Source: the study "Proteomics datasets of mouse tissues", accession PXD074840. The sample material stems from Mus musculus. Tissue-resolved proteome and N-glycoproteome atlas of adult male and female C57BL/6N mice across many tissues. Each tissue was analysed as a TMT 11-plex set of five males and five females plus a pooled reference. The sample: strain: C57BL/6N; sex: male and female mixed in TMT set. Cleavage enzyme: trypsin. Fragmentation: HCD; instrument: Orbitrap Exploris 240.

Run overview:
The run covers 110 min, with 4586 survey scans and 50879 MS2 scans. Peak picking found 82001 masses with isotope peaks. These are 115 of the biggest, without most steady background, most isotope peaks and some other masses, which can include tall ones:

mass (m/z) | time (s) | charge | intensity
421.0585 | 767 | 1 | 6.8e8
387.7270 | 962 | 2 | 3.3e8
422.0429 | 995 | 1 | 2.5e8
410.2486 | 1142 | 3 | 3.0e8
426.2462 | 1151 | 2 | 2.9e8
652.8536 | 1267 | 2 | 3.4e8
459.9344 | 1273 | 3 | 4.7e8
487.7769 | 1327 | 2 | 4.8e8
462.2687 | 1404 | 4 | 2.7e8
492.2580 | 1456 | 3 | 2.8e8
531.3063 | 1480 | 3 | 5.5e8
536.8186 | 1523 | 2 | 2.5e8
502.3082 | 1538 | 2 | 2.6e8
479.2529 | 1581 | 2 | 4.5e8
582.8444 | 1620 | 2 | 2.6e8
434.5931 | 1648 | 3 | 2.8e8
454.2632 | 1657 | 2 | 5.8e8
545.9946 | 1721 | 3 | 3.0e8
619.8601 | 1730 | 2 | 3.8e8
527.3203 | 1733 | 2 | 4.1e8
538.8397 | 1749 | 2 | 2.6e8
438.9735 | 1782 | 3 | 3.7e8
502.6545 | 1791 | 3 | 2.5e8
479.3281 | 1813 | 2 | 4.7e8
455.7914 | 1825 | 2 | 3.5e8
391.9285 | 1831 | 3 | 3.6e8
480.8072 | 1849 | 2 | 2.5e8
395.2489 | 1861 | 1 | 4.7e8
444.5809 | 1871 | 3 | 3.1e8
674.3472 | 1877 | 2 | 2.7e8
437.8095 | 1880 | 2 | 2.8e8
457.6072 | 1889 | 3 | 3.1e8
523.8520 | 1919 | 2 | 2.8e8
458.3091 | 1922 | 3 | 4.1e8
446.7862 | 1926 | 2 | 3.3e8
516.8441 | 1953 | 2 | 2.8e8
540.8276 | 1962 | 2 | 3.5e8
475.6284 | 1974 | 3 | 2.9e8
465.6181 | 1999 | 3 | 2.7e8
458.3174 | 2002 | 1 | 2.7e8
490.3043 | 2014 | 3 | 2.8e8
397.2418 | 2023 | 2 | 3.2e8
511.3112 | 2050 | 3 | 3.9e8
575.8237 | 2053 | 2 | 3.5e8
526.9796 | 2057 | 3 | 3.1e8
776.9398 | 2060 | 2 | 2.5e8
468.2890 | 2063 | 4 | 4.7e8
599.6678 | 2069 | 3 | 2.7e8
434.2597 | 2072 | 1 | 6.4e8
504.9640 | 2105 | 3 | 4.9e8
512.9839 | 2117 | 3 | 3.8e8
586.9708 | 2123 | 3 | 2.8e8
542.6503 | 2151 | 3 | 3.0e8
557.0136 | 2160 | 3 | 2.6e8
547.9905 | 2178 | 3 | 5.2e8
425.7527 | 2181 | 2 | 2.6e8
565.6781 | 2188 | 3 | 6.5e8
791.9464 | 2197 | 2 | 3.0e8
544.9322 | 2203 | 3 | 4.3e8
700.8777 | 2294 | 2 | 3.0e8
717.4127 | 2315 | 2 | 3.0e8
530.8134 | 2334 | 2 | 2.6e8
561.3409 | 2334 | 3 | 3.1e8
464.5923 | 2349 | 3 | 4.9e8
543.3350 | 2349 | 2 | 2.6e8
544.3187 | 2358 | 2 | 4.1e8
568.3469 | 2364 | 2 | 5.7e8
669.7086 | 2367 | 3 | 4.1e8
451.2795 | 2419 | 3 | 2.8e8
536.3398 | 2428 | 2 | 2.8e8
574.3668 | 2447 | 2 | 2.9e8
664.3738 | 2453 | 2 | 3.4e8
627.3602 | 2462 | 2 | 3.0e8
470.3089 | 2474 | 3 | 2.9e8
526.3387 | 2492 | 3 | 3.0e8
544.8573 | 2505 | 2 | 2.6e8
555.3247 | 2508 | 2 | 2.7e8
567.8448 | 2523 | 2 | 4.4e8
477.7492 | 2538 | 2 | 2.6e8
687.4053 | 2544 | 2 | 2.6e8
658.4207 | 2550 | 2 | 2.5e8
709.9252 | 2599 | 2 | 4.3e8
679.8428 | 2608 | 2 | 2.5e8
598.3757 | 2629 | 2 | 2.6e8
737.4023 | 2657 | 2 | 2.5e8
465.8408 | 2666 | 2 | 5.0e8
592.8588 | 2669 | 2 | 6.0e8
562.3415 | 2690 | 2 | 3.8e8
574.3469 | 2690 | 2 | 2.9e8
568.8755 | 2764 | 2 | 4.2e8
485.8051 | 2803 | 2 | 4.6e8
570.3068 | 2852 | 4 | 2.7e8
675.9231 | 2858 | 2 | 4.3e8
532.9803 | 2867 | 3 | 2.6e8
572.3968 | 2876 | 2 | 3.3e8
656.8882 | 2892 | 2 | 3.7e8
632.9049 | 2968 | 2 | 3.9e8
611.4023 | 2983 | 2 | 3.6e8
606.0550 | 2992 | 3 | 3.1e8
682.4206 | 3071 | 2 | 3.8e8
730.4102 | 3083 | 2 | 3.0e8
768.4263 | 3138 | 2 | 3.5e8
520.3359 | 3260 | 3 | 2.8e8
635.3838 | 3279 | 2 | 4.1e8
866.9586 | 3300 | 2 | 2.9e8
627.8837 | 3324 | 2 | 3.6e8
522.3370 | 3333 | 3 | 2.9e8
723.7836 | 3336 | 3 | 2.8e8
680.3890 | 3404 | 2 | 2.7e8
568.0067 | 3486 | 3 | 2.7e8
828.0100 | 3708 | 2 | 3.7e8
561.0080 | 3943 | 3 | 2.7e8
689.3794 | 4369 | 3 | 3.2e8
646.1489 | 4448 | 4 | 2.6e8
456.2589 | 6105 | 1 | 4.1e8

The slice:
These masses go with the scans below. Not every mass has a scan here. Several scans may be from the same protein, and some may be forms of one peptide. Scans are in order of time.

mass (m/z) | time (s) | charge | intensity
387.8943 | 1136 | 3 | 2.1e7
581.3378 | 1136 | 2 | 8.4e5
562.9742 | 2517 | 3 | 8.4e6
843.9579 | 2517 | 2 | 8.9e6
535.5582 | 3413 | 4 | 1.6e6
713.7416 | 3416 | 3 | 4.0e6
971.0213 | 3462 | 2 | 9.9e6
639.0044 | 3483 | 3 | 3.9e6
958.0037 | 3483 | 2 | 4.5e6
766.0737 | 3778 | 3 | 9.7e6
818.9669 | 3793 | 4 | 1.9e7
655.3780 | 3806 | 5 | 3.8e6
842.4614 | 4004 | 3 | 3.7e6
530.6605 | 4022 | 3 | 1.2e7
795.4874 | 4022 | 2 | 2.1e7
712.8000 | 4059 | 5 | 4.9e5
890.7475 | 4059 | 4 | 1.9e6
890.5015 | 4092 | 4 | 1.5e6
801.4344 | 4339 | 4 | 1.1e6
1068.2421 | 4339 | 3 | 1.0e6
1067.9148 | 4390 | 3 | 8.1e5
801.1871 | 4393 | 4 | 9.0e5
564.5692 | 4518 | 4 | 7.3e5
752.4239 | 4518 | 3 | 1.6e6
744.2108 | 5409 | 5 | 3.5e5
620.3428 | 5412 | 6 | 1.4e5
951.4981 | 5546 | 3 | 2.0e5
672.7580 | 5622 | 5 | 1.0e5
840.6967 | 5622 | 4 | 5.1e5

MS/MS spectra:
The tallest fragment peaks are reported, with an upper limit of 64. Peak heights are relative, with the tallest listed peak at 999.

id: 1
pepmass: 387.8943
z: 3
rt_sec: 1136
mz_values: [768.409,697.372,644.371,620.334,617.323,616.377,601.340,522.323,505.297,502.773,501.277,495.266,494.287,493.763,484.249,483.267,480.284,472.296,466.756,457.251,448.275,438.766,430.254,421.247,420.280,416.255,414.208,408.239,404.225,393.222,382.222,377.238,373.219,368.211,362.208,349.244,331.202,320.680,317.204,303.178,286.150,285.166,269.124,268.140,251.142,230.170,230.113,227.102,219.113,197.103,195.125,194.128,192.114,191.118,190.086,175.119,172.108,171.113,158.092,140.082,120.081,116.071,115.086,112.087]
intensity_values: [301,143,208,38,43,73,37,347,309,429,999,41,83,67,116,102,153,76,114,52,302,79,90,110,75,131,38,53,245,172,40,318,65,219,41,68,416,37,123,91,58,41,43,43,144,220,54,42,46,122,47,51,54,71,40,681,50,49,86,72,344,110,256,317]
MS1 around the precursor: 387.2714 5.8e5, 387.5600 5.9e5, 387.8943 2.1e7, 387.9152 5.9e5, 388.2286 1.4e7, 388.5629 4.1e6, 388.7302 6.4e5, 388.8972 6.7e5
What each peak is:
175.119: y1 +R
303.178: y2 +Q
404.225: y3 +T
501.277: y4 +P
251.142: y4 2+
393.222: y7 2+ +AGR
377.238: b1 +(+229.16)-F
448.275: b2 +A
505.297: b3 +G
331.202: b4 2+ +R
430.254: b6 2+ +PT
494.287: b7 2+ +Q
158.092: y1-NH3
285.166: y2-H2O
286.150: y2-NH3
483.267: y4-H2O
484.249: y4-NH3
320.680: y5-NH3 2+
697.372: y6-NH3
768.409: y7-NH3
644.371: b4-NH3
421.247: b6-H2O 2+
349.244: a1
420.280: a2
382.222: precursor-NH3 3+
230.113: int TQ
112.087: immonium R-NH3
120.081: immonium F
230.170: tag ion
Proposed sequence: (+229.16)-FAGRPTQR - 0.99
Source protein: Dimethylglycine dehydrogenase, mitochondrial (Dmgdh, Q9DBT9)

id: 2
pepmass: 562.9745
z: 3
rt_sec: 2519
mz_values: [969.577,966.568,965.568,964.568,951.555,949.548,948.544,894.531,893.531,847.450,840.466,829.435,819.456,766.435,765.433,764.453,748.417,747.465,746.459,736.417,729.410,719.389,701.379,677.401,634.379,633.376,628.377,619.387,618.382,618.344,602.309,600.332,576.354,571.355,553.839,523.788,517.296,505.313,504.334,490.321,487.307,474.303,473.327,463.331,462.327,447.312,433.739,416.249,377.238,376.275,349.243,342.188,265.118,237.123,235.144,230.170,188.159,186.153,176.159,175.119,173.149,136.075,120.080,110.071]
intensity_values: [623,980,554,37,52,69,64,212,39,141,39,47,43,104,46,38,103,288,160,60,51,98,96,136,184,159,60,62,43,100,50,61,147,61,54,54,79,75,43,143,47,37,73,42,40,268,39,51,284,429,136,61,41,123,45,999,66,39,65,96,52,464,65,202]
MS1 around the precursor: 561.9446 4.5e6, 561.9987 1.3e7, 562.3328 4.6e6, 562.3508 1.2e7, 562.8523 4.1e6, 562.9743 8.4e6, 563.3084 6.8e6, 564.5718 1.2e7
What each peak is:
376.275: y1 +K(+229.16)
447.312: y2 +A
576.354: y3 +E
677.401: y4 +T
840.466: y5 +Y
416.249: b1 +(+229.16)-W
517.296: b2 +T
618.344: b3 +T
719.389: b4 +T
847.450: b5 +Q
600.332: b3-H2O
701.379: b4-H2O
829.435: b5-H2O
819.456: a5
136.075: immonium Y
230.170: tag ion
Proposed sequence: (+229.16)-WTTTQYTEAK(+229.16) - 0.99
Source protein: Dimethylglycine dehydrogenase, mitochondrial (Dmgdh, Q9DBT9)

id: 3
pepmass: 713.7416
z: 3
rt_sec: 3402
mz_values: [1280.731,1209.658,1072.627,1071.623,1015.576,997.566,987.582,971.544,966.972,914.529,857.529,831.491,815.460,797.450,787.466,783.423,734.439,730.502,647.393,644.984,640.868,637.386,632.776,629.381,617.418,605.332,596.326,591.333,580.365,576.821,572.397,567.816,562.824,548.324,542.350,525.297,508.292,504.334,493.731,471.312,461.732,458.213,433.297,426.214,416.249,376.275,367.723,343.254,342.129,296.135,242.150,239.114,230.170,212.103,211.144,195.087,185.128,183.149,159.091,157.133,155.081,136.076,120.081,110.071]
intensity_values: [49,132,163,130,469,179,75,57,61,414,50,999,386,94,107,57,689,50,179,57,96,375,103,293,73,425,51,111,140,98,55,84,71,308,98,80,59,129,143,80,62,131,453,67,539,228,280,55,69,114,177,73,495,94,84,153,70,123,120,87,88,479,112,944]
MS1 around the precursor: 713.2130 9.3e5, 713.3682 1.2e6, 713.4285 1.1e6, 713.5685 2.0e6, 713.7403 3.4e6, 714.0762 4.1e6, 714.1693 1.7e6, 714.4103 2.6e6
What each peak is:
376.275: y1 +K(+229.16)
433.297: y2 +G
580.365: y3 +F
637.386: y4 +G
734.439: y5 +P
367.723: y5 2+
831.491: y6 +P
416.249: y6 2+
987.582: y8 +GV
562.824: y9 2+ +H
343.254: b1 +(+229.16)-L
471.312: b2 +Q
542.350: b3 +A
629.381: b4 +S
815.460: b5 +W
914.529: b6 +V
1015.576: b7 +T
576.821: b8 2+ +H
1209.658: b9 +G
605.332: b9 2+
797.450: b5-H2O
997.566: b7-H2O
567.816: b8-H2O 2+
596.326: b9-H2O 2+
787.466: a5
155.081: int PG
195.087: int HG
239.114: int TH
296.135: int THG
110.071: immonium H
120.081: immonium F
159.091: immonium W
230.170: tag ion
Proposed sequence: (+229.16)-LQASWVTHGVPPGFGK(+229.16) - 0.99
Source protein: Dimethylglycine dehydrogenase, mitochondrial (Dmgdh, Q9DBT9)

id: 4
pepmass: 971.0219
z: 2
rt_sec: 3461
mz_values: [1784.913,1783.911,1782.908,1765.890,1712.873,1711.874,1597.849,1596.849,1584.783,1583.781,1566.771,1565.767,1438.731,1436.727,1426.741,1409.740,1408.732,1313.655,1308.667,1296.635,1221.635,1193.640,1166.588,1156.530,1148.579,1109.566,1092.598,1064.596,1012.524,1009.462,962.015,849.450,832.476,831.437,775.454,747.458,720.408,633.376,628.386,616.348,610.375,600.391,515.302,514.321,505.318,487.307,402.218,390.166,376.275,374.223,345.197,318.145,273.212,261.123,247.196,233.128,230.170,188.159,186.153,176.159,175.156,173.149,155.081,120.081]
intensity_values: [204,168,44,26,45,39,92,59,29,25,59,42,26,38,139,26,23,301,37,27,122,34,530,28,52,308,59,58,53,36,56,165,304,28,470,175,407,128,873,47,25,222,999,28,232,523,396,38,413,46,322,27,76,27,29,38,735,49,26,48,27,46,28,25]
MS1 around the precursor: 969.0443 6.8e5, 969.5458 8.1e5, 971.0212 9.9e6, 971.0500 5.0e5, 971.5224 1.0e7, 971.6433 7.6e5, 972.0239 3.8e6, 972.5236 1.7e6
What each peak is:
376.275: y1 +K(+229.16)
505.318: y2 +E
633.376: y3 +Q
720.408: y4 +S
849.450: y5 +E
1109.566: y7 +PY
1166.588: y8 +G
1313.655: y9 +F
1426.741: y10 +L
1596.849: y12 +GL
345.197: b1 +(+229.16)-D
402.218: b2 +G
515.302: b3 +L
628.386: b4 +L
775.454: b5 +F
832.476: b6 +G
1092.598: b8 +PY
1221.635: b9 +E
1308.667: b10 +S
1436.727: b11 +Q
1565.767: b12 +E
616.348: y3-NH3
831.437: y5-H2O
1148.579: y8-H2O
1296.635: y9-NH3
1408.732: y10-H2O
610.375: b4-H2O
374.223: a2
487.307: a3
600.391: a4
747.458: a5
1064.596: a8
1193.640: a9
962.015: precursor-H2O 2+
155.081: int GP
233.128: int PY-CO
261.123: int PY
318.145: int GPY
390.166: int PYE
120.081: immonium F
230.170: tag ion
1409.740: y10-H2O 13C
1566.771: b12 13C
1597.849: y12 13C
Proposed sequence: (+229.16)-DGLLFGPYESQEK(+229.16) - 0.99
Source protein: Dimethylglycine dehydrogenase, mitochondrial (Dmgdh, Q9DBT9)

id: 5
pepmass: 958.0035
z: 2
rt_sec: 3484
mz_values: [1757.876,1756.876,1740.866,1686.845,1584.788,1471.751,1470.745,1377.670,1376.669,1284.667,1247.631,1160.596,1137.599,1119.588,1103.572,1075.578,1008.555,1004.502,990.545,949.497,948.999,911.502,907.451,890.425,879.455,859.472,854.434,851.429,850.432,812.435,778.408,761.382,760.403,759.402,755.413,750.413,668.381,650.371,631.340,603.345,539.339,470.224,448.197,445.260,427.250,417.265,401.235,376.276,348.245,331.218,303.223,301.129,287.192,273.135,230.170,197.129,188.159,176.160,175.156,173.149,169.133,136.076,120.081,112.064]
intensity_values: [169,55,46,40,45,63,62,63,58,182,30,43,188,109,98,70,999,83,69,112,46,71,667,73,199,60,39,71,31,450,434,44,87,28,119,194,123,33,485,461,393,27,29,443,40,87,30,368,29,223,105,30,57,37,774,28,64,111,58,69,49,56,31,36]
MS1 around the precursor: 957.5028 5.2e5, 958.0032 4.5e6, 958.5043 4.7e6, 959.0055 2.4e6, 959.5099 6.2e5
What each peak is:
376.276: y1 +K(+229.16)
539.339: y2 +Y
668.381: y3 +E
755.413: y4 +S
812.435: y5 +G
911.502: y6 +V
1008.555: y7 +P
1137.599: y8 +E
1284.667: y9 +F
1470.745: y10 +W
1584.788: y11 +N
331.218: b1 +(+229.16)-T
445.260: b2 +N
631.340: b3 +W
778.408: b4 +F
907.451: b5 +E
1004.502: b6 +P
1103.572: b7 +V
1160.596: b8 +G
1247.631: b9 +S
1376.669: b10 +E
650.371: y3-H2O
990.545: y7-H2O
1119.588: y8-H2O
427.250: b2-H2O
760.403: b4-H2O
761.382: b4-NH3
890.425: b5-NH3
303.223: a1
417.265: a2
603.345: a3
750.413: a4
879.455: a5
1075.578: a7
948.999: precursor-H2O 2+
949.497: precursor-NH3 2+
169.133: int PV-CO
197.129: int PV
273.135: int NW-CO
301.129: int NW
448.197: int NWF
470.224: int PVGSE
120.081: immonium F
136.076: immonium Y
230.170: tag ion
1377.670: b10 13C
1471.751: y10 13C
Proposed sequence: (+229.16)-TNWFEPVGSEYK(+229.16) - 0.99
Source protein: Dimethylglycine dehydrogenase, mitochondrial (Dmgdh, Q9DBT9)

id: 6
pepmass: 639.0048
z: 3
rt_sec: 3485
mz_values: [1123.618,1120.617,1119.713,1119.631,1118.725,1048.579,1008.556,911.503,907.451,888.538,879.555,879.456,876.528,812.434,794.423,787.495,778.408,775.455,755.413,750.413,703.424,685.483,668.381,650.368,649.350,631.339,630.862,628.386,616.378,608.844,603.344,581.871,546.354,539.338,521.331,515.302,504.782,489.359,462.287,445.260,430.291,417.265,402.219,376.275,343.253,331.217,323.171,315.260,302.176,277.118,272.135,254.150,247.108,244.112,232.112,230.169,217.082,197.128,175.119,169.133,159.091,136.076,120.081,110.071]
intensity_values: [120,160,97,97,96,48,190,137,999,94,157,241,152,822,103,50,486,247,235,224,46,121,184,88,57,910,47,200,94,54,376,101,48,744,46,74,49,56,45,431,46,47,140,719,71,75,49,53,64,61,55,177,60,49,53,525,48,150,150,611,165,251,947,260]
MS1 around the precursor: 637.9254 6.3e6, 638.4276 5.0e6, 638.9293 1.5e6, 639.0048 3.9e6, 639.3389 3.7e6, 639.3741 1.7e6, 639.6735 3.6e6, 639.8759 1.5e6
Same neutral mass as scan 5, in a different charge state and at about the same time. The peaks in common include that scan's b5, y1, y2, y3, y4, y5, y6 and y7.
What each peak is:
376.275: y1 +K(+229.16)
539.338: y2 +Y
668.381: y3 +E
755.413: y4 +S
812.434: y5 +G
911.503: y6 +V
1008.556: y7 +P
504.782: y7 2+
331.217: b1 +(+229.16)-T
445.260: b2 +N
631.339: b3 +W
778.408: b4 +F
907.451: b5 +E
521.331: y2-H2O
650.368: y3-H2O
794.423: y5-H2O
417.265: a2
603.344: a3
750.413: a4
879.456: a5
169.133: int PV-CO
197.128: int PV
217.082: int SE
254.150: int PVG
277.118: int FE
120.081: immonium F
136.076: immonium Y
159.091: immonium W
230.169: tag ion
Proposed sequence: (+229.16)-TNWFEPVGSEYK(+229.16) - 0.99
Source protein: Dimethylglycine dehydrogenase, mitochondrial (Dmgdh, Q9DBT9)

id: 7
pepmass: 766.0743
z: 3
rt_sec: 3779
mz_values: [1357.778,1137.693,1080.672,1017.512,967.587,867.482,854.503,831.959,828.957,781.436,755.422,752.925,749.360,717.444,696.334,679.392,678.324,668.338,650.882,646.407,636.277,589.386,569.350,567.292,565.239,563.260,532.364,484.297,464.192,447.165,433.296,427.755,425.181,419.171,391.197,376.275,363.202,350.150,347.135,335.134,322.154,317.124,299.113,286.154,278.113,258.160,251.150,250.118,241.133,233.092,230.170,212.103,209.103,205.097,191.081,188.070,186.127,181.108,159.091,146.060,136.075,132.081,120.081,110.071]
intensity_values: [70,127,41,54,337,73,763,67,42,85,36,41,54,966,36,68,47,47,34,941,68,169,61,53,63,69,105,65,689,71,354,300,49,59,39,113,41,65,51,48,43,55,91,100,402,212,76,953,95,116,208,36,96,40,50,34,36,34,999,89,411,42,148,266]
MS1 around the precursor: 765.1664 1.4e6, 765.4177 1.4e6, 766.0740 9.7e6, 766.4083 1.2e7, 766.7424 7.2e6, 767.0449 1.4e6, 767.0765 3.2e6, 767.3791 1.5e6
What each peak is:
376.275: y1 +K(+229.16)
433.296: y2 +G
532.364: y3 +V
589.386: y4 +G
646.407: y5 +G
717.444: y6 +A
854.503: y7 +H
427.755: y7 2+
967.587: y8 +I
484.297: y8 2+
1080.672: y9 +I
1137.693: y10 +G
569.350: y10 2+
650.882: y11 2+ +Y
1357.778: y12 +G
679.392: y12 2+
752.925: y13 2+ +F
781.436: y14 2+ +G
831.959: y15 2+ +T
867.482: y16 2+ +A
278.113: b2 +NY
464.192: b3 +W
563.260: b4 +V
447.165: b3-NH3
250.118: a2
181.108: int HA-CO
205.097: int GF
209.103: int HA
251.150: int IH
258.160: int WV-CO
286.154: int WV
322.154: int YW-CO
350.150: int YW
391.197: int GYGI
425.181: int GFGY
110.071: immonium H
120.081: immonium F
136.075: immonium Y
159.091: immonium W
230.170: tag ion
Proposed sequence: NYWVATGFGYGIIHAGGVGK(+229.16) - 0.99
Source protein: Dimethylglycine dehydrogenase, mitochondrial (Dmgdh, Q9DBT9)

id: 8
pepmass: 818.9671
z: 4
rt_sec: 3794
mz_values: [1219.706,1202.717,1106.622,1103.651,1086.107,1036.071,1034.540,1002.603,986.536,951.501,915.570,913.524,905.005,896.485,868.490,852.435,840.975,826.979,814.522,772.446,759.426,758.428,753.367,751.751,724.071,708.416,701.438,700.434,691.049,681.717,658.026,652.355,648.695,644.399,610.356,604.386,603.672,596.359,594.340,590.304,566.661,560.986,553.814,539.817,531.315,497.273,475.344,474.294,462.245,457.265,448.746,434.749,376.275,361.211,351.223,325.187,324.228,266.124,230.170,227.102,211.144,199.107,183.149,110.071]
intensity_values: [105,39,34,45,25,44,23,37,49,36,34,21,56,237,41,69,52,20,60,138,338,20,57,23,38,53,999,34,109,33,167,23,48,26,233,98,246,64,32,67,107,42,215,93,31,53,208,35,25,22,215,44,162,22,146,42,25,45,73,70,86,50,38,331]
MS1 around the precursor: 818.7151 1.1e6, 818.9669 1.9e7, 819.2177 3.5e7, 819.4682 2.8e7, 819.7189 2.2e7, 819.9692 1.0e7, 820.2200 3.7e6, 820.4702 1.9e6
What each peak is:
376.275: y1 +K(+229.16)
475.344: y2 +V
604.386: y3 +E
701.438: y4 +P
351.223: y4 2+
814.522: y5 +I
915.570: y6 +T
1002.603: y7 +S
1103.651: y8 +T
1202.717: y9 +V
361.211: b1 +(+229.16)-M
474.294: b2 +I
531.315: b3 +G
644.399: b4 +L
759.426: b5 +D
896.485: b6 +H
448.746: b6 2+
497.273: b7 2+ +P
1106.622: b8 +L
553.814: b8 2+
1219.706: b9 +I
610.356: b9 2+
708.416: b11 2+ +PV
772.446: b12 2+ +Q
840.975: b13 2+ +H
560.986: b13 3+
905.005: b14 2+ +Q
603.672: b14 3+
986.536: b15 2+ +Y
658.026: b15 3+
1036.071: b16 2+ +V
691.049: b16 3+
724.071: b17 3+ +V
868.490: a6
183.149: int PL-CO
199.107: int PE-CO
211.144: int PL
227.102: int PE
266.124: int QH
324.228: int PLI
325.187: int PVQ
462.245: int PVQH
590.304: int PVQHQ
753.367: int PVQHQY
110.071: immonium H
230.170: tag ion
Proposed sequence: (+229.16)-MIGLDHPLIPVQHQYVVTSTIPEVK(+229.16) - 0.99
Source protein: Dimethylglycine dehydrogenase, mitochondrial (Dmgdh, Q9DBT9)

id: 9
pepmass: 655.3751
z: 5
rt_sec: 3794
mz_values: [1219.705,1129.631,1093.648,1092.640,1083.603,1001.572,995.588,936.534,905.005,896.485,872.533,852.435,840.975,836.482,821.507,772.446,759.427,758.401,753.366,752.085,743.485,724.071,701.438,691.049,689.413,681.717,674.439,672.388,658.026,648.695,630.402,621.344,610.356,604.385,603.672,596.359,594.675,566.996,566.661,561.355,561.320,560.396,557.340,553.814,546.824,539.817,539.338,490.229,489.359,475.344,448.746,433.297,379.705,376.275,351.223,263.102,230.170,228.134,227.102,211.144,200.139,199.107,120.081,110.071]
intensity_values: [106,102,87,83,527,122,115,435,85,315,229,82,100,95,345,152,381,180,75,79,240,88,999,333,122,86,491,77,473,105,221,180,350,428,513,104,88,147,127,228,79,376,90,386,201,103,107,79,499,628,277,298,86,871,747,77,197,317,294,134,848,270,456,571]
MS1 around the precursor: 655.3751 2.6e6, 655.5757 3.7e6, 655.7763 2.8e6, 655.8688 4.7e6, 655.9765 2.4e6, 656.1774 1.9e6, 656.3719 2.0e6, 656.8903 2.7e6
The same neutral mass as scan 8, at another charge and at about the same time. Recurring here: that scan's b15 3+, b16 3+, b17 3+, y1, y2, y3, y4 and y4 2+.
What each peak is:
376.275: y1 +K(+229.16)
475.344: y2 +V
604.385: y3 +E
701.438: y4 +P
351.223: y4 2+
759.427: b5
896.485: b6 +H
448.746: b6 2+
553.814: b8 2+ +PL
1219.705: b9 +I
610.356: b9 2+
772.446: b12 2+ +PVQ
840.975: b13 2+ +H
905.005: b14 2+ +Q
603.672: b14 3+
658.026: b15 3+ +Y
691.049: b16 3+ +V
724.071: b17 3+ +V
199.107: int PE-CO
200.139: int VQ-CO
211.144: int PL
227.102: int PE
228.134: int VQ
753.366: int PVQHQY
110.071: immonium H
230.170: tag ion
Proposed sequence: (+229.16)-MIGLDHPLIPVQHQYVVTSTIPEVK(+229.16) - 0.99
Source protein: Dimethylglycine dehydrogenase, mitochondrial (Dmgdh, Q9DBT9)
Further peaks fit a co-eluting peptide: (+229.16)-ISSLLEEQFQQGK(+229.16) [z=3] - y2 433.297, y3 561.355, b4 630.402, y4 689.413, b5 743.485, y5 836.482, b6 872.533, b7 1001.572, b8 1129.631

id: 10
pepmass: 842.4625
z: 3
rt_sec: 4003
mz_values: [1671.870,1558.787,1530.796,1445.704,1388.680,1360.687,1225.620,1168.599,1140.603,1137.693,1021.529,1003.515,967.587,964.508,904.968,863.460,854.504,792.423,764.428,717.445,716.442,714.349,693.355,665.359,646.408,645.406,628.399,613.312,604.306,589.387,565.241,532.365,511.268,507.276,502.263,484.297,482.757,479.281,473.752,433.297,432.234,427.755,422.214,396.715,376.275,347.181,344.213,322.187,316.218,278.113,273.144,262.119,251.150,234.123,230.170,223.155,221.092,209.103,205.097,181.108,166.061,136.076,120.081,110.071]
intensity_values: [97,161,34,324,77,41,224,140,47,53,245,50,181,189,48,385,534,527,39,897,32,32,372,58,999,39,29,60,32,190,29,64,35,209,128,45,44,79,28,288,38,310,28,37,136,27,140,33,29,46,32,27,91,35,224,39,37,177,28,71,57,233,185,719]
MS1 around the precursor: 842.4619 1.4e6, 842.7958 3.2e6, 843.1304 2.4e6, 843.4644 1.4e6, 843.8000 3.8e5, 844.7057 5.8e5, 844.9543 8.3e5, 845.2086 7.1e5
Compared with scan 7, the neutral mass is about 229.16 Da heavier. Shared peaks include scan 7's y4, y5, y6, y7, y7 2+, y8, y8 2+ and y10. Shifted by that mass: scan 7's b2 to 507.276, b3 to 693.355, b4 to 792.423.
What each peak is:
376.275: y1 +K(+229.16)
433.297: y2 +G
532.365: y3 +V
589.387: y4 +G
646.408: y5 +G
717.445: y6 +A
854.504: y7 +H
427.755: y7 2+
967.587: y8 +I
484.297: y8 2+
1137.693: y10 +GI
344.213: b1 +(+229.16)-N
507.276: b2 +Y
693.355: b3 +W
792.423: b4 +V
863.460: b5 +A
964.508: b6 +T
1021.529: b7 +G
1168.599: b8 +F
1225.620: b9 +G
1388.680: b10 +Y
1445.704: b11 +G
1558.787: b12 +I
1671.870: b13 +I
904.968: b14 2+ +H
1003.515: b7-H2O
316.218: a1
479.281: a2
665.359: a3
764.428: a4
1140.603: a8
1360.687: a10
1530.796: a12
181.108: int HA-CO
205.097: int GF
209.103: int HA
221.092: int GY
223.155: int IH-CO
251.150: int IH
262.119: int GFG
278.113: int GYG
322.187: int IHA
110.071: immonium H
120.081: immonium F
136.076: immonium Y
230.170: tag ion
Proposed sequence: (+229.16)-NYWVATGFGYGIIHAGGVGK(+229.16) - 0.99
Source protein: Dimethylglycine dehydrogenase, mitochondrial (Dmgdh, Q9DBT9)

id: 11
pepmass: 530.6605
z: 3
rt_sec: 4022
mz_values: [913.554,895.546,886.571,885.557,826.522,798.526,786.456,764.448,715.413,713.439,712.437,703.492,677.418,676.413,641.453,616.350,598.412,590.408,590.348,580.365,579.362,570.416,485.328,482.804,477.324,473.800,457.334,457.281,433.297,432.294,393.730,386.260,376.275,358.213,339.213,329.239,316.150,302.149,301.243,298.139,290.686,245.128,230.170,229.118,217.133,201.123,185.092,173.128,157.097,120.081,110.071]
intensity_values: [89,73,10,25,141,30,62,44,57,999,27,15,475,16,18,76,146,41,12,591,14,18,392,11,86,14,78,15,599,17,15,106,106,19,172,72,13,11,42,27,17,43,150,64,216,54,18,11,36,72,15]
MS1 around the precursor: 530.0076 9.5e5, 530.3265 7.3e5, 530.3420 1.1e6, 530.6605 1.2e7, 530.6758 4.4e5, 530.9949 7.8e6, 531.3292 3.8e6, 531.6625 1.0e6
What each peak is:
376.275: y1 +K(+229.16)
433.297: y2 +G
580.365: y3 +F
290.686: y3 2+
677.418: y4 +P
339.213: y4 2+
764.448: y5 +S
329.239: b1 +(+229.16)-V
386.260: b2 +G
485.328: b3 +V
598.412: b4 +I
713.439: b5 +D
826.522: b6 +L
913.554: b7 +S
895.546: b7-H2O
301.243: a1
457.334: a3
570.416: a4
798.526: a6
885.557: a7
157.097: int GV
173.128: int LS-CO
185.092: int SP
201.123: int LS
217.133: int PF-CO
229.118: int ID
245.128: int PF
298.139: int DLS-H2O
302.149: int PFG
316.150: int DLS
120.081: immonium F
230.170: tag ion
Proposed sequence: (+229.16)-VGVIDLSPFGK(+229.16) - 0.99
Source protein: Dimethylglycine dehydrogenase, mitochondrial (Dmgdh, Q9DBT9)
Further peaks fit a co-eluting peptide: (+229.16)-SEAVVAVLLTK(+229.16) [z=3] - y2 477.324, y3 590.408, b4 616.350, y4 703.492, b5 715.413, b6 786.456

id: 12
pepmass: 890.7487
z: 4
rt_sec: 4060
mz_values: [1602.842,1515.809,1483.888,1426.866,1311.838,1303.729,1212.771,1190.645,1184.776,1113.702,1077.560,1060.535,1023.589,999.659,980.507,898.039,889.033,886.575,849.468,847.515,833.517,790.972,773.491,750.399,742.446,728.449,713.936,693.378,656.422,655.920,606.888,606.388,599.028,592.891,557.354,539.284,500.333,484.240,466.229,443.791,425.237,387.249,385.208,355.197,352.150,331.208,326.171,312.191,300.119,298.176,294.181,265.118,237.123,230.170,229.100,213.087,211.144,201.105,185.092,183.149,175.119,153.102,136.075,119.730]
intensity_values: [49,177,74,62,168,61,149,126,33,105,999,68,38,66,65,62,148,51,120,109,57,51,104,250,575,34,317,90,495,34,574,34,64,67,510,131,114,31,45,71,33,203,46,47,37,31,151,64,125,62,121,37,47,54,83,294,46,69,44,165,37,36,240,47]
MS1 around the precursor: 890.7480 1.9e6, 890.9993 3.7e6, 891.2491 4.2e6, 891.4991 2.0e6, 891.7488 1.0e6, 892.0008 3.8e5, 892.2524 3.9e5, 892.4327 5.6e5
What each peak is:
175.119: y1 +R
331.208: y3 +GV
693.378: y6 +PHQ
750.399: y7 +G
849.468: y8 +V
425.237: y8 2+
980.507: y9 +M
1077.560: y10 +P
539.284: y10 2+
1190.645: y11 +L
1303.729: y12 +I
1515.809: y14 +PD
1602.842: y15 +S
773.491: b3 +(+229.16)-K(+229.16)AD
387.249: b3 2+
886.575: b4 +I
443.791: b4 2+
999.659: b5 +I
500.333: b5 2+
1113.702: b6 +N
557.354: b6 2+
1212.771: b7 +V
606.888: b7 2+
1311.838: b8 +V
656.422: b8 2+
1426.866: b9 +N(+0.98)
713.936: b9 2+
1483.888: b10 +G
742.446: b10 2+
790.972: b11 2+ +P
847.515: b12 2+ +I
898.039: b13 2+ +T
1060.535: y10-NH3
889.033: b13-H2O 2+
1184.776: a7
183.149: int PI-CO
185.092: int SP
201.105: int PM-CO
211.144: int PI
213.087: int PD
229.100: int PM
237.123: int TY-CO
265.118: int TY
294.181: int PIT-H2O
300.119: int SPD
312.191: int PIT
326.171: int PDI
352.150: int TYS
136.075: immonium Y
230.170: tag ion
Proposed sequence: (+229.16)-K(+229.16)ADIINVVN(+0.98)GPITYSPDILPMVGPHQGVR - 0.99
Source protein: Dimethylglycine dehydrogenase, mitochondrial (Dmgdh, Q9DBT9)

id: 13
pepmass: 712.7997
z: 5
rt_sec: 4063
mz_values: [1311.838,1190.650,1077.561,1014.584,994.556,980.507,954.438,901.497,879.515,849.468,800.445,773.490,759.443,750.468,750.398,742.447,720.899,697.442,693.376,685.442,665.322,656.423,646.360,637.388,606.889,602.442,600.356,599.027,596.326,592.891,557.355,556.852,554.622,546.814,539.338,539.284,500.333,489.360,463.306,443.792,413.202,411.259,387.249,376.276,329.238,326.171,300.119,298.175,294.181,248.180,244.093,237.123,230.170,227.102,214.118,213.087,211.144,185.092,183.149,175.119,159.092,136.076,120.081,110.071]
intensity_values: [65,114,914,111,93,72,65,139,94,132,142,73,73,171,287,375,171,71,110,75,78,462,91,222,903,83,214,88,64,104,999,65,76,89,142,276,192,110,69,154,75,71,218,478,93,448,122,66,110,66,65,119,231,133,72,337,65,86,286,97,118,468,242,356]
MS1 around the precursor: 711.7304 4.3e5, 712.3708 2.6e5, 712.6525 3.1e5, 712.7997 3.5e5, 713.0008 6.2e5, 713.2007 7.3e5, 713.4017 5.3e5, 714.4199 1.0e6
Same neutral mass as scan 12, in a different charge state and at about the same time. Shared peaks include that scan's y1, y6, y7, y8, y9, y10, y10 2+ and y11.
What each peak is:
175.119: y1 +R
596.326: y5
693.376: y6 +P
750.398: y7 +G
849.468: y8 +V
980.507: y9 +M
1077.561: y10 +P
539.284: y10 2+
1190.650: y11 +L
773.490: b3 +(+229.16)-K(+229.16)AD
387.249: b3 2+
443.792: b4 2+ +I
500.333: b5 2+ +I
557.355: b6 2+ +N
606.889: b7 2+ +V
1311.838: b8 +V
656.423: b8 2+
742.447: b10 2+ +N(+0.98)G
183.149: int PI-CO
185.092: int SP
211.144: int PI
213.087: int PD
214.118: int NV
300.119: int SPD
326.171: int PDI
413.202: int SPDI
110.071: immonium H
136.076: immonium Y
230.170: tag ion
Proposed sequence: (+229.16)-K(+229.16)ADIINVVN(+0.98)GPITYSPDILPMVGPHQGVR - 0.90
Source protein: Dimethylglycine dehydrogenase, mitochondrial (Dmgdh, Q9DBT9)

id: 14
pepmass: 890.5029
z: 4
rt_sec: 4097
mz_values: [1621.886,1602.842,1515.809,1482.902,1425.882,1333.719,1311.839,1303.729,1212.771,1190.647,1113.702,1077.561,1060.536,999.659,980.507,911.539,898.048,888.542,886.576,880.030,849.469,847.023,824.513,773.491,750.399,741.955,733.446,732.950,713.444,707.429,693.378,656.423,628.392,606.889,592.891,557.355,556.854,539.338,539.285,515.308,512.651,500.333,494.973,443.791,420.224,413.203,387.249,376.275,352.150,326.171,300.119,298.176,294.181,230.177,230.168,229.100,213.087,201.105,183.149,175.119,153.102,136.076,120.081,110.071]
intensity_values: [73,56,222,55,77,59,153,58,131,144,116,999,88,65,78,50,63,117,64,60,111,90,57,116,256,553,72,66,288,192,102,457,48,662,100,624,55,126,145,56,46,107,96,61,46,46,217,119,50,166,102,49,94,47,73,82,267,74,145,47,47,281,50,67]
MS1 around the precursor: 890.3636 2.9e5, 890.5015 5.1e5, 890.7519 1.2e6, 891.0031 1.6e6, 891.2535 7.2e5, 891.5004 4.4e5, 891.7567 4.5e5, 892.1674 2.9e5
Compared with scan 13, the neutral mass is about 0.98 Da lighter. Shared peaks include scan 13's y1, y6, y7, y8, y9, y10, y10 2+ and y11. Shifted by that mass, divided by the ion's charge: that scan's b10 2+ to 741.955.
What each peak is:
175.119: y1 +R
693.378: y6
750.399: y7 +G
849.469: y8 +V
980.507: y9 +M
1077.561: y10 +P
539.285: y10 2+
1190.647: y11 +L
1303.729: y12 +I
1515.809: y14 +PD
1602.842: y15 +S
773.491: b3 +(+229.16)-K(+229.16)AD
387.249: b3 2+
886.576: b4 +I
443.791: b4 2+
999.659: b5 +I
500.333: b5 2+
1113.702: b6 +N
557.355: b6 2+
1212.771: b7 +V
606.889: b7 2+
1311.839: b8 +V
656.423: b8 2+
1425.882: b9 +N
713.444: b9 2+
1482.902: b10 +G
741.955: b10 2+
847.023: b12 2+ +PI
1060.536: y10-NH3
732.950: b10-H2O 2+
733.446: b10-NH3 2+
888.542: b13-H2O 2+
201.105: int PM-CO
213.087: int PD
229.100: int PM
300.119: int SPD
326.171: int PDI
352.150: int TYS
413.203: int SPDI
110.071: immonium H
136.076: immonium Y
230.168: tag ion
Proposed sequence: (+229.16)-K(+229.16)ADIINVVNGPITYSPDILPMVGPHQGVR - 0.99
Source protein: Dimethylglycine dehydrogenase, mitochondrial (Dmgdh, Q9DBT9)

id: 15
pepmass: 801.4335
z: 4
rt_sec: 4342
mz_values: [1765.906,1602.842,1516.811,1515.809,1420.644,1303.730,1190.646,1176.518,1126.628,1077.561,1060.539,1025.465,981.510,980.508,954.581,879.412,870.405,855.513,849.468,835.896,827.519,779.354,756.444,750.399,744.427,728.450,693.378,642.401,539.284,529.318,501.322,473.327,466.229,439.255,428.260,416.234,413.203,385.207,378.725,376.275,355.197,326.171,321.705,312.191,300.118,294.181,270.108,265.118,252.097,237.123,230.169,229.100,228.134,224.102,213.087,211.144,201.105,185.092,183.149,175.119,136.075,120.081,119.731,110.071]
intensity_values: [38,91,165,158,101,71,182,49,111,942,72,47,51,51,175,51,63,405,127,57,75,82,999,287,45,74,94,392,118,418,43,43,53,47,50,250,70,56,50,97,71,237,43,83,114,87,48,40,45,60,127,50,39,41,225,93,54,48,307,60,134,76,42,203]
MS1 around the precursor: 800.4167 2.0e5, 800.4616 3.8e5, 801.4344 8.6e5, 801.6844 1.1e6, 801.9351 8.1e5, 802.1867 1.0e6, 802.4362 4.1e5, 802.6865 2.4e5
Relative to scan 13, this peptide measures about 357.26 Da lighter. Recurring here: scan 13's y1, y6, y7, y8, y9, y10, y10 2+ and y11. Moved by the same mass: scan 13's b3 to 416.234 (b2 here), b8 to 954.581 (b7 here).
What each peak is:
175.119: y1 +R
693.378: y6
750.399: y7 +G
849.468: y8 +V
980.508: y9 +M
1077.561: y10 +P
539.284: y10 2+
1190.646: y11 +L
1303.730: y12 +I
1515.809: y14 +PD
1602.842: y15 +S
1765.906: y16 +Y
416.234: b2 +(+229.16)-AD
529.318: b3 +I
642.401: b4 +I
756.444: b5 +N
855.513: b6 +V
954.581: b7 +V
1126.628: b9 +N(+0.98)G
1060.539: y10-NH3
981.510: y18-H2O 2+
501.322: a3
728.450: a5
827.519: a6
183.149: int PI-CO
185.092: int SP
201.105: int PM-CO
211.144: int PI
213.087: int PD
228.134: int IN
229.100: int PM
237.123: int TY-CO
265.118: int TY
270.108: int N(+0.98)GP
294.181: int PIT-H2O
300.118: int SPD
312.191: int PIT
326.171: int PDI
413.203: int SPDI
439.255: int PDIL
110.071: immonium H
136.075: immonium Y
230.169: tag ion
1516.811: y14 13C
Proposed sequence: (+229.16)-ADIINVVN(+0.98)GPITYSPDILPMVGPHQGVR - 0.90
Source protein: Dimethylglycine dehydrogenase, mitochondrial (Dmgdh, Q9DBT9)

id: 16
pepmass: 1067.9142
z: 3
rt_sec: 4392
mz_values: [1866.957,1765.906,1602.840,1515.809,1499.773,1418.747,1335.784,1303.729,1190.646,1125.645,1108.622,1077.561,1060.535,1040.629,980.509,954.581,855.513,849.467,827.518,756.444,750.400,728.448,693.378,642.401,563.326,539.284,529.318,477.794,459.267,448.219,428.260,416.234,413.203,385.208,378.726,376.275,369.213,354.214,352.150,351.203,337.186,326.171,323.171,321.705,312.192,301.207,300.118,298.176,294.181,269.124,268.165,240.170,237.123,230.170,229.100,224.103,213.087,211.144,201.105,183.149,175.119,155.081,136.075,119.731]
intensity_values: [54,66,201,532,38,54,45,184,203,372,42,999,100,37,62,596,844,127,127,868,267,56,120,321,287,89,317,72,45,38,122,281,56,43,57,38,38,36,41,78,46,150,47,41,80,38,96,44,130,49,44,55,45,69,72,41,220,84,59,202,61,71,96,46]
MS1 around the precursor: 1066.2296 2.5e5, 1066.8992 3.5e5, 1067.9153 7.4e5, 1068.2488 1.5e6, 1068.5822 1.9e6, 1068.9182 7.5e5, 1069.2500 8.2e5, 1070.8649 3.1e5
Relative to scan 15, the neutral mass is about 0.98 Da lighter. Recurring here: that scan's y9, y10, y10 2+, y11, y12, y14, y15 and y16. Shifted by that mass: scan 15's b9 to 1125.645.
What each peak is:
175.119: y1 +R
459.267: y4 +QGV
693.378: y6 +PH
750.400: y7 +G
849.467: y8 +V
980.509: y9 +M
1077.561: y10 +P
539.284: y10 2+
1190.646: y11 +L
1303.729: y12 +I
1418.747: y13 +D
1515.809: y14 +P
1602.840: y15 +S
1765.906: y16 +Y
1866.957: y17 +T
301.207: b1 +(+229.16)-A
416.234: b2 +D
529.318: b3 +I
642.401: b4 +I
756.444: b5 +N
855.513: b6 +V
954.581: b7 +V
1125.645: b9 +NG
1335.784: b11 +PI
1060.535: y10-NH3
1108.622: b9-NH3
728.448: a5
827.518: a6
155.081: int GP
183.149: int PI-CO
201.105: int PM-CO
211.144: int PI
213.087: int PD
229.100: int PM
268.165: int GPI
269.124: int NGP
294.181: int PIT-H2O
300.118: int SPD
312.192: int PIT
326.171: int PDI
352.150: int TYS
369.213: int GPIT
413.203: int SPDI
136.075: immonium Y
230.170: tag ion
Proposed sequence: (+229.16)-ADIINVVNGPITYSPDILPMVGPHQGVR - 0.99
Source protein: Dimethylglycine dehydrogenase, mitochondrial (Dmgdh, Q9DBT9)

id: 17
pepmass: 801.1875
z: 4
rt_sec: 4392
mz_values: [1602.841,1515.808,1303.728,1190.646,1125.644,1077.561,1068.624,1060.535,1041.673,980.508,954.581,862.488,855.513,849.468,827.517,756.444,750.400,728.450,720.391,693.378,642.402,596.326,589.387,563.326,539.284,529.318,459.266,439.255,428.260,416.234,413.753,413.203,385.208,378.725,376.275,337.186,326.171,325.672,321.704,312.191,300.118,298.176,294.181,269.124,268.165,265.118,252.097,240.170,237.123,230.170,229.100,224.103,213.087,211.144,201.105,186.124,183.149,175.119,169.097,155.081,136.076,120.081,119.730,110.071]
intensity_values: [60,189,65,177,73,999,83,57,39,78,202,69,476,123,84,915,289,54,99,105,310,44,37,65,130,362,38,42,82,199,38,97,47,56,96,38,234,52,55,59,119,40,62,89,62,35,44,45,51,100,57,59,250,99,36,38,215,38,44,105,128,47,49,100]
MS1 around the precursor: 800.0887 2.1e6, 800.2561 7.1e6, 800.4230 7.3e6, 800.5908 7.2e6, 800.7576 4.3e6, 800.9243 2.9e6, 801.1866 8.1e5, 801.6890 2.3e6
Same neutral mass as scan 16, at another charge and at about the same time. The peaks in common include that scan's y8, y9, y10, y10 2+, y11, y12, y14 and y15.
What each peak is:
175.119: y1 +R
459.266: y4 +QGV
596.326: y5 +H
693.378: y6 +P
750.400: y7 +G
849.468: y8 +V
980.508: y9 +M
1077.561: y10 +P
539.284: y10 2+
1190.646: y11 +L
1303.728: y12 +I
1515.808: y14 +PD
1602.841: y15 +S
416.234: b2 +(+229.16)-AD
529.318: b3 +I
642.402: b4 +I
756.444: b5 +N
855.513: b6 +V
954.581: b7 +V
1068.624: b8 +N
1125.644: b9 +G
1060.535: y10-NH3
728.450: a5
827.517: a6
155.081: int GP
183.149: int PI-CO
201.105: int PM-CO
211.144: int PI
213.087: int PD
229.100: int PM
237.123: int TY-CO
265.118: int TY
268.165: int GPI
269.124: int NGP
294.181: int PIT-H2O
300.118: int SPD
312.191: int PIT
326.171: int PDI
413.203: int SPDI
439.255: int PDIL
110.071: immonium H
136.076: immonium Y
230.170: tag ion
Proposed sequence: (+229.16)-ADIINVVNGPITYSPDILPMVGPHQGVR - 0.99
Source protein: Dimethylglycine dehydrogenase, mitochondrial (Dmgdh, Q9DBT9)

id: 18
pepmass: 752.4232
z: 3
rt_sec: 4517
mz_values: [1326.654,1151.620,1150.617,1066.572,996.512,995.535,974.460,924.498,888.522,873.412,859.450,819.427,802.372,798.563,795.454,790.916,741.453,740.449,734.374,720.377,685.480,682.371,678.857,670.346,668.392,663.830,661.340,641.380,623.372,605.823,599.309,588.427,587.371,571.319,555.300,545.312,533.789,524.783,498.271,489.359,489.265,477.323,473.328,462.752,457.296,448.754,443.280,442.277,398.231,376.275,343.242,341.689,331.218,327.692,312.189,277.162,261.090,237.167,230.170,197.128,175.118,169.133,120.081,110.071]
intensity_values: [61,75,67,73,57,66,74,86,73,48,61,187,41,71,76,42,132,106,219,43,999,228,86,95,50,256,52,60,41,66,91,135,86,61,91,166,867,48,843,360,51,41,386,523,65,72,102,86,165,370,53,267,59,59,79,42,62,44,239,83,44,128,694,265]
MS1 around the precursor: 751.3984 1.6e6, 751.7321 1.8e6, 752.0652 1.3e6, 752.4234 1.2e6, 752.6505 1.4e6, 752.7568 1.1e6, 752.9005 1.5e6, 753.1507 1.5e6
What each peak is:
376.275: y1 +K(+229.16)
489.359: y2 +L
588.427: y3 +V
685.480: y4 +P
343.242: y4 2+
798.563: y5 +I
545.312: b3 +(+229.16)-ISD
682.371: b4 +H
341.689: b4 2+
795.454: b5 +L
398.231: b5 2+
924.498: b6 +E
462.752: b6 2+
995.535: b7 +A
498.271: b7 2+
1066.572: b8 +A
533.789: b8 2+
599.309: b9 2+ +M
1326.654: b10 +E
663.830: b10 2+
489.265: b7-H2O 2+
524.783: b8-H2O 2+
169.133: int PV-CO
197.128: int PV
261.090: int ME
110.071: immonium H
230.170: tag ion
Proposed sequence: (+229.16)-ISDHLEAAMEMIPVLK(+229.16) - 0.99
Source protein: Dimethylglycine dehydrogenase, mitochondrial (Dmgdh, Q9DBT9)

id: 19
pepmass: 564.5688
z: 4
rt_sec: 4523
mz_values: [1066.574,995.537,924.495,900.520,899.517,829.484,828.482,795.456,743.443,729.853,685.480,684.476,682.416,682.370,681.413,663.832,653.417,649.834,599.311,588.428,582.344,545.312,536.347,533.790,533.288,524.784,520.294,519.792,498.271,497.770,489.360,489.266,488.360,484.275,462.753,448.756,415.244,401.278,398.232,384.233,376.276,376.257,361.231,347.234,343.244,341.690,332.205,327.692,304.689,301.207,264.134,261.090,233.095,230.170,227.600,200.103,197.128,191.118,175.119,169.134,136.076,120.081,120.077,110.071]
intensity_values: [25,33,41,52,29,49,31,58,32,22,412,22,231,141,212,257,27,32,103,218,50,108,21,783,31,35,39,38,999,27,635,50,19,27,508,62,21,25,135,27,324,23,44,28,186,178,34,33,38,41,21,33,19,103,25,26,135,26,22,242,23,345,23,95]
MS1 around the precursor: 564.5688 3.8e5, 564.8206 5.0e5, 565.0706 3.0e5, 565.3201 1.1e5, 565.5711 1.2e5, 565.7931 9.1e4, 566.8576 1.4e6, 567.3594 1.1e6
Same neutral mass as scan 18, in a different charge state and at about the same time. The peaks in common include scan 18's b8 2+, b9 2+, b10 2+, y1, y2, y3, y4 and y4 2+.
What each peak is:
376.276: y1 +K(+229.16)
489.360: y2 +L
588.428: y3 +V
685.480: y4 +P
343.244: y4 2+
545.312: b3 +(+229.16)-ISD
682.370: b4 +H
341.690: b4 2+
795.456: b5 +L
398.232: b5 2+
924.495: b6 +E
462.753: b6 2+
995.537: b7 +A
498.271: b7 2+
1066.574: b8 +A
533.790: b8 2+
599.311: b9 2+ +M
663.832: b10 2+ +E
489.266: b7-H2O 2+
524.784: b8-H2O 2+
169.134: int PV-CO
197.128: int PV
233.095: int ME-CO
261.090: int ME
110.071: immonium H
230.170: tag ion
Proposed sequence: (+229.16)-ISDHLEAAMEMIPVLK(+229.16) - 0.99
Source protein: Dimethylglycine dehydrogenase, mitochondrial (Dmgdh, Q9DBT9)

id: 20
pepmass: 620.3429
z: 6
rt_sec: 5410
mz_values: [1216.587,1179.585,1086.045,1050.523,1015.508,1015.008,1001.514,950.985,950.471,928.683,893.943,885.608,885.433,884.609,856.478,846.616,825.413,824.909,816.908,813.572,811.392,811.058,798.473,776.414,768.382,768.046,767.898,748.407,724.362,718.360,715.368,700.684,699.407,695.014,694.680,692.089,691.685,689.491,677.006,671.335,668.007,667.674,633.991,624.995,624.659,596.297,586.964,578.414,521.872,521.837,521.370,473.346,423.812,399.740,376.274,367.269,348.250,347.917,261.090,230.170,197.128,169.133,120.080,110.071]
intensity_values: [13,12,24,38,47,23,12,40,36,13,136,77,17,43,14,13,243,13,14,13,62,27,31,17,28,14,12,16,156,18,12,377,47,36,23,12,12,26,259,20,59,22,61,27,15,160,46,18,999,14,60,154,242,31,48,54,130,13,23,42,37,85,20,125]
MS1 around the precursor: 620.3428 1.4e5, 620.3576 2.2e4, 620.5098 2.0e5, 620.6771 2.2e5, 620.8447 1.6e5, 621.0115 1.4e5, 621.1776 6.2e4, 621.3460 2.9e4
What each peak is:
376.274: y1 +K(+229.16)
367.269: y2 2+ +K(+229.16)
846.616: y3 +L
423.812: y3 2+
473.346: y4 2+ +V
521.872: y5 2+ +P
348.250: y5 3+
578.414: y6 2+ +I
748.407: b4
950.471: b6 +SD
767.898: b11 2+
825.413: b12 2+ +D
893.943: b13 2+ +H
596.297: b13 3+
633.991: b14 3+ +L
1015.008: b15 2+ +E
677.006: b15 3+
1050.523: b16 2+ +A
700.684: b16 3+
1086.045: b17 2+ +A
724.362: b17 3+
768.046: b18 3+ +M
811.058: b19 3+ +E
885.433: b13-NH3 2+
169.133: int PV-CO
197.128: int PV
261.090: int ME
110.071: immonium H
120.080: immonium F
230.170: tag ion
768.382: b18 3+ 13C
811.392: b19 3+ 13C
1015.508: b15 2+ 13C
Proposed sequence: (+229.16)-ELFESDLDRISDHLEAAMEMIPVLK(+229.16)K(+229.16) - 0.99
Source protein: Dimethylglycine dehydrogenase, mitochondrial (Dmgdh, Q9DBT9)

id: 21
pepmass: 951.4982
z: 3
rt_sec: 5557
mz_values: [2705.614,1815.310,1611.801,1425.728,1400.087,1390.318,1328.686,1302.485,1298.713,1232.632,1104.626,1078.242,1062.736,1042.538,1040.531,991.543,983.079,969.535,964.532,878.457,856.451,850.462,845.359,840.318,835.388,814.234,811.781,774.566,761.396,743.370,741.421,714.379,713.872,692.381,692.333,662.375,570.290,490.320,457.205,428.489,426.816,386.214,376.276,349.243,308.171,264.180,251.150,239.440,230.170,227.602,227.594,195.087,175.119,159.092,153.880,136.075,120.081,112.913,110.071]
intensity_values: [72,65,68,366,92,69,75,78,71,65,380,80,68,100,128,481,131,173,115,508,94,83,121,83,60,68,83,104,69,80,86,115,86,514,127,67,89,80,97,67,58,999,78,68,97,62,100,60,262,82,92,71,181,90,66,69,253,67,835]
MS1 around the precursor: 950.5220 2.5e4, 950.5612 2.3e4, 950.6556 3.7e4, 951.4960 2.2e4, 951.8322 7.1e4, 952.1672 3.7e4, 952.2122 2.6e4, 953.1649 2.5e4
What each peak is:
175.119: y1 +R
386.214: y3 +PN
743.370: y6 +ELD
856.451: y7 +I
969.535: y8 +L
1328.686: y11 +PFD
1425.728: y12 +P
1611.801: y14 +GE
490.320: b2 +(+229.16)-FL
692.381: b4 +SD
878.457: b5 +W
991.543: b6 +I
1104.626: b7 +L
1298.713: b9 +HG
714.379: b10 2+ +E
349.243: a1
850.462: a5
195.087: int HG
251.150: int LH
308.171: int LHG
457.205: int PPFD
570.290: int PPFDL
110.071: immonium H
120.081: immonium F
159.092: immonium W
230.170: tag ion
Proposed sequence: (+229.16)-FLSDWILHGEPPFDLIELDPNR - 0.99
Source protein: Dimethylglycine dehydrogenase, mitochondrial (Dmgdh, Q9DBT9)

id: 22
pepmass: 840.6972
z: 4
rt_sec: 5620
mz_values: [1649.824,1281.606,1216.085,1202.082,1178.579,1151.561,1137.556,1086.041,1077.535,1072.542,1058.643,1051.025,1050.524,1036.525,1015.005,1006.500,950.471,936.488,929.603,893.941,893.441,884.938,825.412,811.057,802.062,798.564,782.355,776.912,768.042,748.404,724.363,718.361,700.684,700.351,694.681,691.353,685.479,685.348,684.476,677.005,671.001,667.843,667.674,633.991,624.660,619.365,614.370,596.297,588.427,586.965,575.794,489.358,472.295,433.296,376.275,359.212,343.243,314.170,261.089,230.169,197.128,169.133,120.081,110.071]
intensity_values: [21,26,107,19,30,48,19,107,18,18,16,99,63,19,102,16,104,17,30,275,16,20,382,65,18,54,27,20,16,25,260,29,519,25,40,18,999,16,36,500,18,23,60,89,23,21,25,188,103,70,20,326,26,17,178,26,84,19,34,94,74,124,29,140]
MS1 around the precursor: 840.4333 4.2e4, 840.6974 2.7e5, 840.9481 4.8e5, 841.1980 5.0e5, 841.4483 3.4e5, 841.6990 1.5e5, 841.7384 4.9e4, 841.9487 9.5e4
Relative to scan 20, this peptide measures about 357.25 Da lighter. Recurring here: that scan's b15 3+, b16 2+, b16 3+, b17 2+, b17 3+, b18 3+, b19 3+ and y1. Shifted by that mass, divided by the ion's charge: that scan's y3 to 489.358 (y2 here), y5 2+ to 343.243 (y4 2+ here).
What each peak is:
376.275: y1 +K(+229.16)
489.358: y2 +L
588.427: y3 +V
685.479: y4 +P
343.243: y4 2+
798.564: y5 +I
929.603: y6 +M
1058.643: y7 +E
359.212: b1 +(+229.16)-E
472.295: b2 +L
619.365: b3 +F
748.404: b4 +E
950.471: b6 +SD
1178.579: b8 +LD
667.843: b9 2+ +R
1649.824: b12 +ISD
825.412: b12 2+
893.941: b13 2+ +H
596.297: b13 3+
633.991: b14 3+ +L
1015.005: b15 2+ +E
677.005: b15 3+
1050.524: b16 2+ +A
700.684: b16 3+
1086.041: b17 2+ +A
724.363: b17 3+
1151.561: b18 2+ +M
768.042: b18 3+
1216.085: b19 2+ +E
811.057: b19 3+
1281.606: b20 2+ +M
884.938: b13-H2O 2+
1006.500: b15-NH3 2+
1077.535: b17-NH3 2+
169.133: int PV-CO
197.128: int PV
261.089: int ME
314.170: int LEA
110.071: immonium H
120.081: immonium F
230.169: tag ion
1051.025: b16 2+ 13C
Proposed sequence: (+229.16)-ELFESDLDRISDHLEAAMEMIPVLK(+229.16) - 0.99
Source protein: Dimethylglycine dehydrogenase, mitochondrial (Dmgdh, Q9DBT9)

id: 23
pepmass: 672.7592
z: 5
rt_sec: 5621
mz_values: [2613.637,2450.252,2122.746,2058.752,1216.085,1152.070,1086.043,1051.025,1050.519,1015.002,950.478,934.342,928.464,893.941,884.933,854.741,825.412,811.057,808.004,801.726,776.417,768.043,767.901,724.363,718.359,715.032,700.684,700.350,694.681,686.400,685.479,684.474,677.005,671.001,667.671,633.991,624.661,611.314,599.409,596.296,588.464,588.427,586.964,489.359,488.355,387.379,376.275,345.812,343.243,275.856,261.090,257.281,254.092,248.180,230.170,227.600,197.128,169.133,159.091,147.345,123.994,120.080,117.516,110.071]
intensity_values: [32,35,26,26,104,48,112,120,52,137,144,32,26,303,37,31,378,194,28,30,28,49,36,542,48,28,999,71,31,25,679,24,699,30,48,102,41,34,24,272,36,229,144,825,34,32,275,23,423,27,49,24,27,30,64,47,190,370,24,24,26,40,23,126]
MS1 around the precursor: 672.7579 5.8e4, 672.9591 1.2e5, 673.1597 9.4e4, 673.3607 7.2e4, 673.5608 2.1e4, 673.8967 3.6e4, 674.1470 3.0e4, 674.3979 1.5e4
The same neutral mass as scan 22, in a different charge state and at about the same time. The peaks in common include scan 22's b18 3+, b19 2+, b19 3+, y1, y2, y3, y4 and y4 2+.
What each peak is:
376.275: y1 +K(+229.16)
489.359: y2 +L
588.427: y3 +V
685.479: y4 +P
343.243: y4 2+
767.901: b11 2+
825.412: b12 2+ +D
893.941: b13 2+ +H
596.296: b13 3+
633.991: b14 3+ +L
1015.002: b15 2+ +E
677.005: b15 3+
1050.519: b16 2+ +A
700.684: b16 3+
1086.043: b17 2+ +A
724.363: b17 3+
768.043: b18 3+ +M
1216.085: b19 2+ +E
811.057: b19 3+
854.741: b20 3+ +M
884.933: b13-H2O 2+
169.133: int PV-CO
197.128: int PV
261.090: int ME
110.071: immonium H
120.080: immonium F
230.170: tag ion
1051.025: b16 2+ 13C
Proposed sequence: (+229.16)-ELFESDLDRISDHLEAAMEMIPVLK(+229.16) - 0.99
Source protein: Dimethylglycine dehydrogenase, mitochondrial (Dmgdh, Q9DBT9)

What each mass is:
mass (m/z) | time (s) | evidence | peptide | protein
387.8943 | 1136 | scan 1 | (+229.16)-FAGRPTQR | Dmgdh
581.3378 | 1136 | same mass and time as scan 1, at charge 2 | (+229.16)-FAGRPTQR | Dmgdh
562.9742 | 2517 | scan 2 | (+229.16)-WTTTQYTEAK(+229.16) | Dmgdh
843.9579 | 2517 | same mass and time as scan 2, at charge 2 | (+229.16)-WTTTQYTEAK(+229.16) | Dmgdh
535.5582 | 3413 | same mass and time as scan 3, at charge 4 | (+229.16)-LQASWVTHGVPPGFGK(+229.16) | Dmgdh
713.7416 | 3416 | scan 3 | (+229.16)-LQASWVTHGVPPGFGK(+229.16) | Dmgdh
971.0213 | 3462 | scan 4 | (+229.16)-DGLLFGPYESQEK(+229.16) | Dmgdh
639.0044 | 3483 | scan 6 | (+229.16)-TNWFEPVGSEYK(+229.16) | Dmgdh
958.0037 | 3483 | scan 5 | (+229.16)-TNWFEPVGSEYK(+229.16) | Dmgdh
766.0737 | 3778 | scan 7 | NYWVATGFGYGIIHAGGVGK(+229.16) | Dmgdh
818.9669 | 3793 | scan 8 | (+229.16)-MIGLDHPLIPVQHQYVVTSTIPEVK(+229.16) | Dmgdh
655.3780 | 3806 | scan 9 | (+229.16)-MIGLDHPLIPVQHQYVVTSTIPEVK(+229.16) | Dmgdh
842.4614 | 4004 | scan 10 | (+229.16)-NYWVATGFGYGIIHAGGVGK(+229.16) | Dmgdh
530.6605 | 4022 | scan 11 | (+229.16)-VGVIDLSPFGK(+229.16) | Dmgdh
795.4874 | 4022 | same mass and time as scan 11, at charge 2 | (+229.16)-VGVIDLSPFGK(+229.16) | Dmgdh
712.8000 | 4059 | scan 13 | (+229.16)-K(+229.16)ADIINVVN(+0.98)GPITYSPDILPMVGPHQGVR | Dmgdh
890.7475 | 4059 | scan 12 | (+229.16)-K(+229.16)ADIINVVN(+0.98)GPITYSPDILPMVGPHQGVR | Dmgdh
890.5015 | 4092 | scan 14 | (+229.16)-K(+229.16)ADIINVVNGPITYSPDILPMVGPHQGVR | Dmgdh
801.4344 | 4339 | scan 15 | (+229.16)-ADIINVVN(+0.98)GPITYSPDILPMVGPHQGVR | Dmgdh
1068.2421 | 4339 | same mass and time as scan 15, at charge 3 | (+229.16)-ADIINVVN(+0.98)GPITYSPDILPMVGPHQGVR | Dmgdh
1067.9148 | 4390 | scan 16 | (+229.16)-ADIINVVNGPITYSPDILPMVGPHQGVR | Dmgdh
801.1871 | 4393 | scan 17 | (+229.16)-ADIINVVNGPITYSPDILPMVGPHQGVR | Dmgdh
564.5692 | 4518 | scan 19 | (+229.16)-ISDHLEAAMEMIPVLK(+229.16) | Dmgdh
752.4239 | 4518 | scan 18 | (+229.16)-ISDHLEAAMEMIPVLK(+229.16) | Dmgdh
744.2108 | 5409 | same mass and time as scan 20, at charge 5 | (+229.16)-ELFESDLDRISDHLEAAMEMIPVLK(+229.16)K(+229.16) | Dmgdh
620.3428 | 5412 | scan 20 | (+229.16)-ELFESDLDRISDHLEAAMEMIPVLK(+229.16)K(+229.16) | Dmgdh
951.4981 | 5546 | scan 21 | (+229.16)-FLSDWILHGEPPFDLIELDPNR | Dmgdh
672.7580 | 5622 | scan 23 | (+229.16)-ELFESDLDRISDHLEAAMEMIPVLK(+229.16) | Dmgdh
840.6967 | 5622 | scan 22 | (+229.16)-ELFESDLDRISDHLEAAMEMIPVLK(+229.16) | Dmgdh

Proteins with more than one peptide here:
- Scans 1, 2, 3, 4, 5, 6, 7, 8, 9, 10, 11, 12, 13, 14, 15, 16, 17, 18, 19, 20, 21, 22 and 23: 14 peptides of Dimethylglycine dehydrogenase, mitochondrial (Dmgdh, Q9DBT9). These scans cover residues 251-275, 298-310, 313-424, 428-437, 456-463, 505-516 and 522-532 of its 869 residues.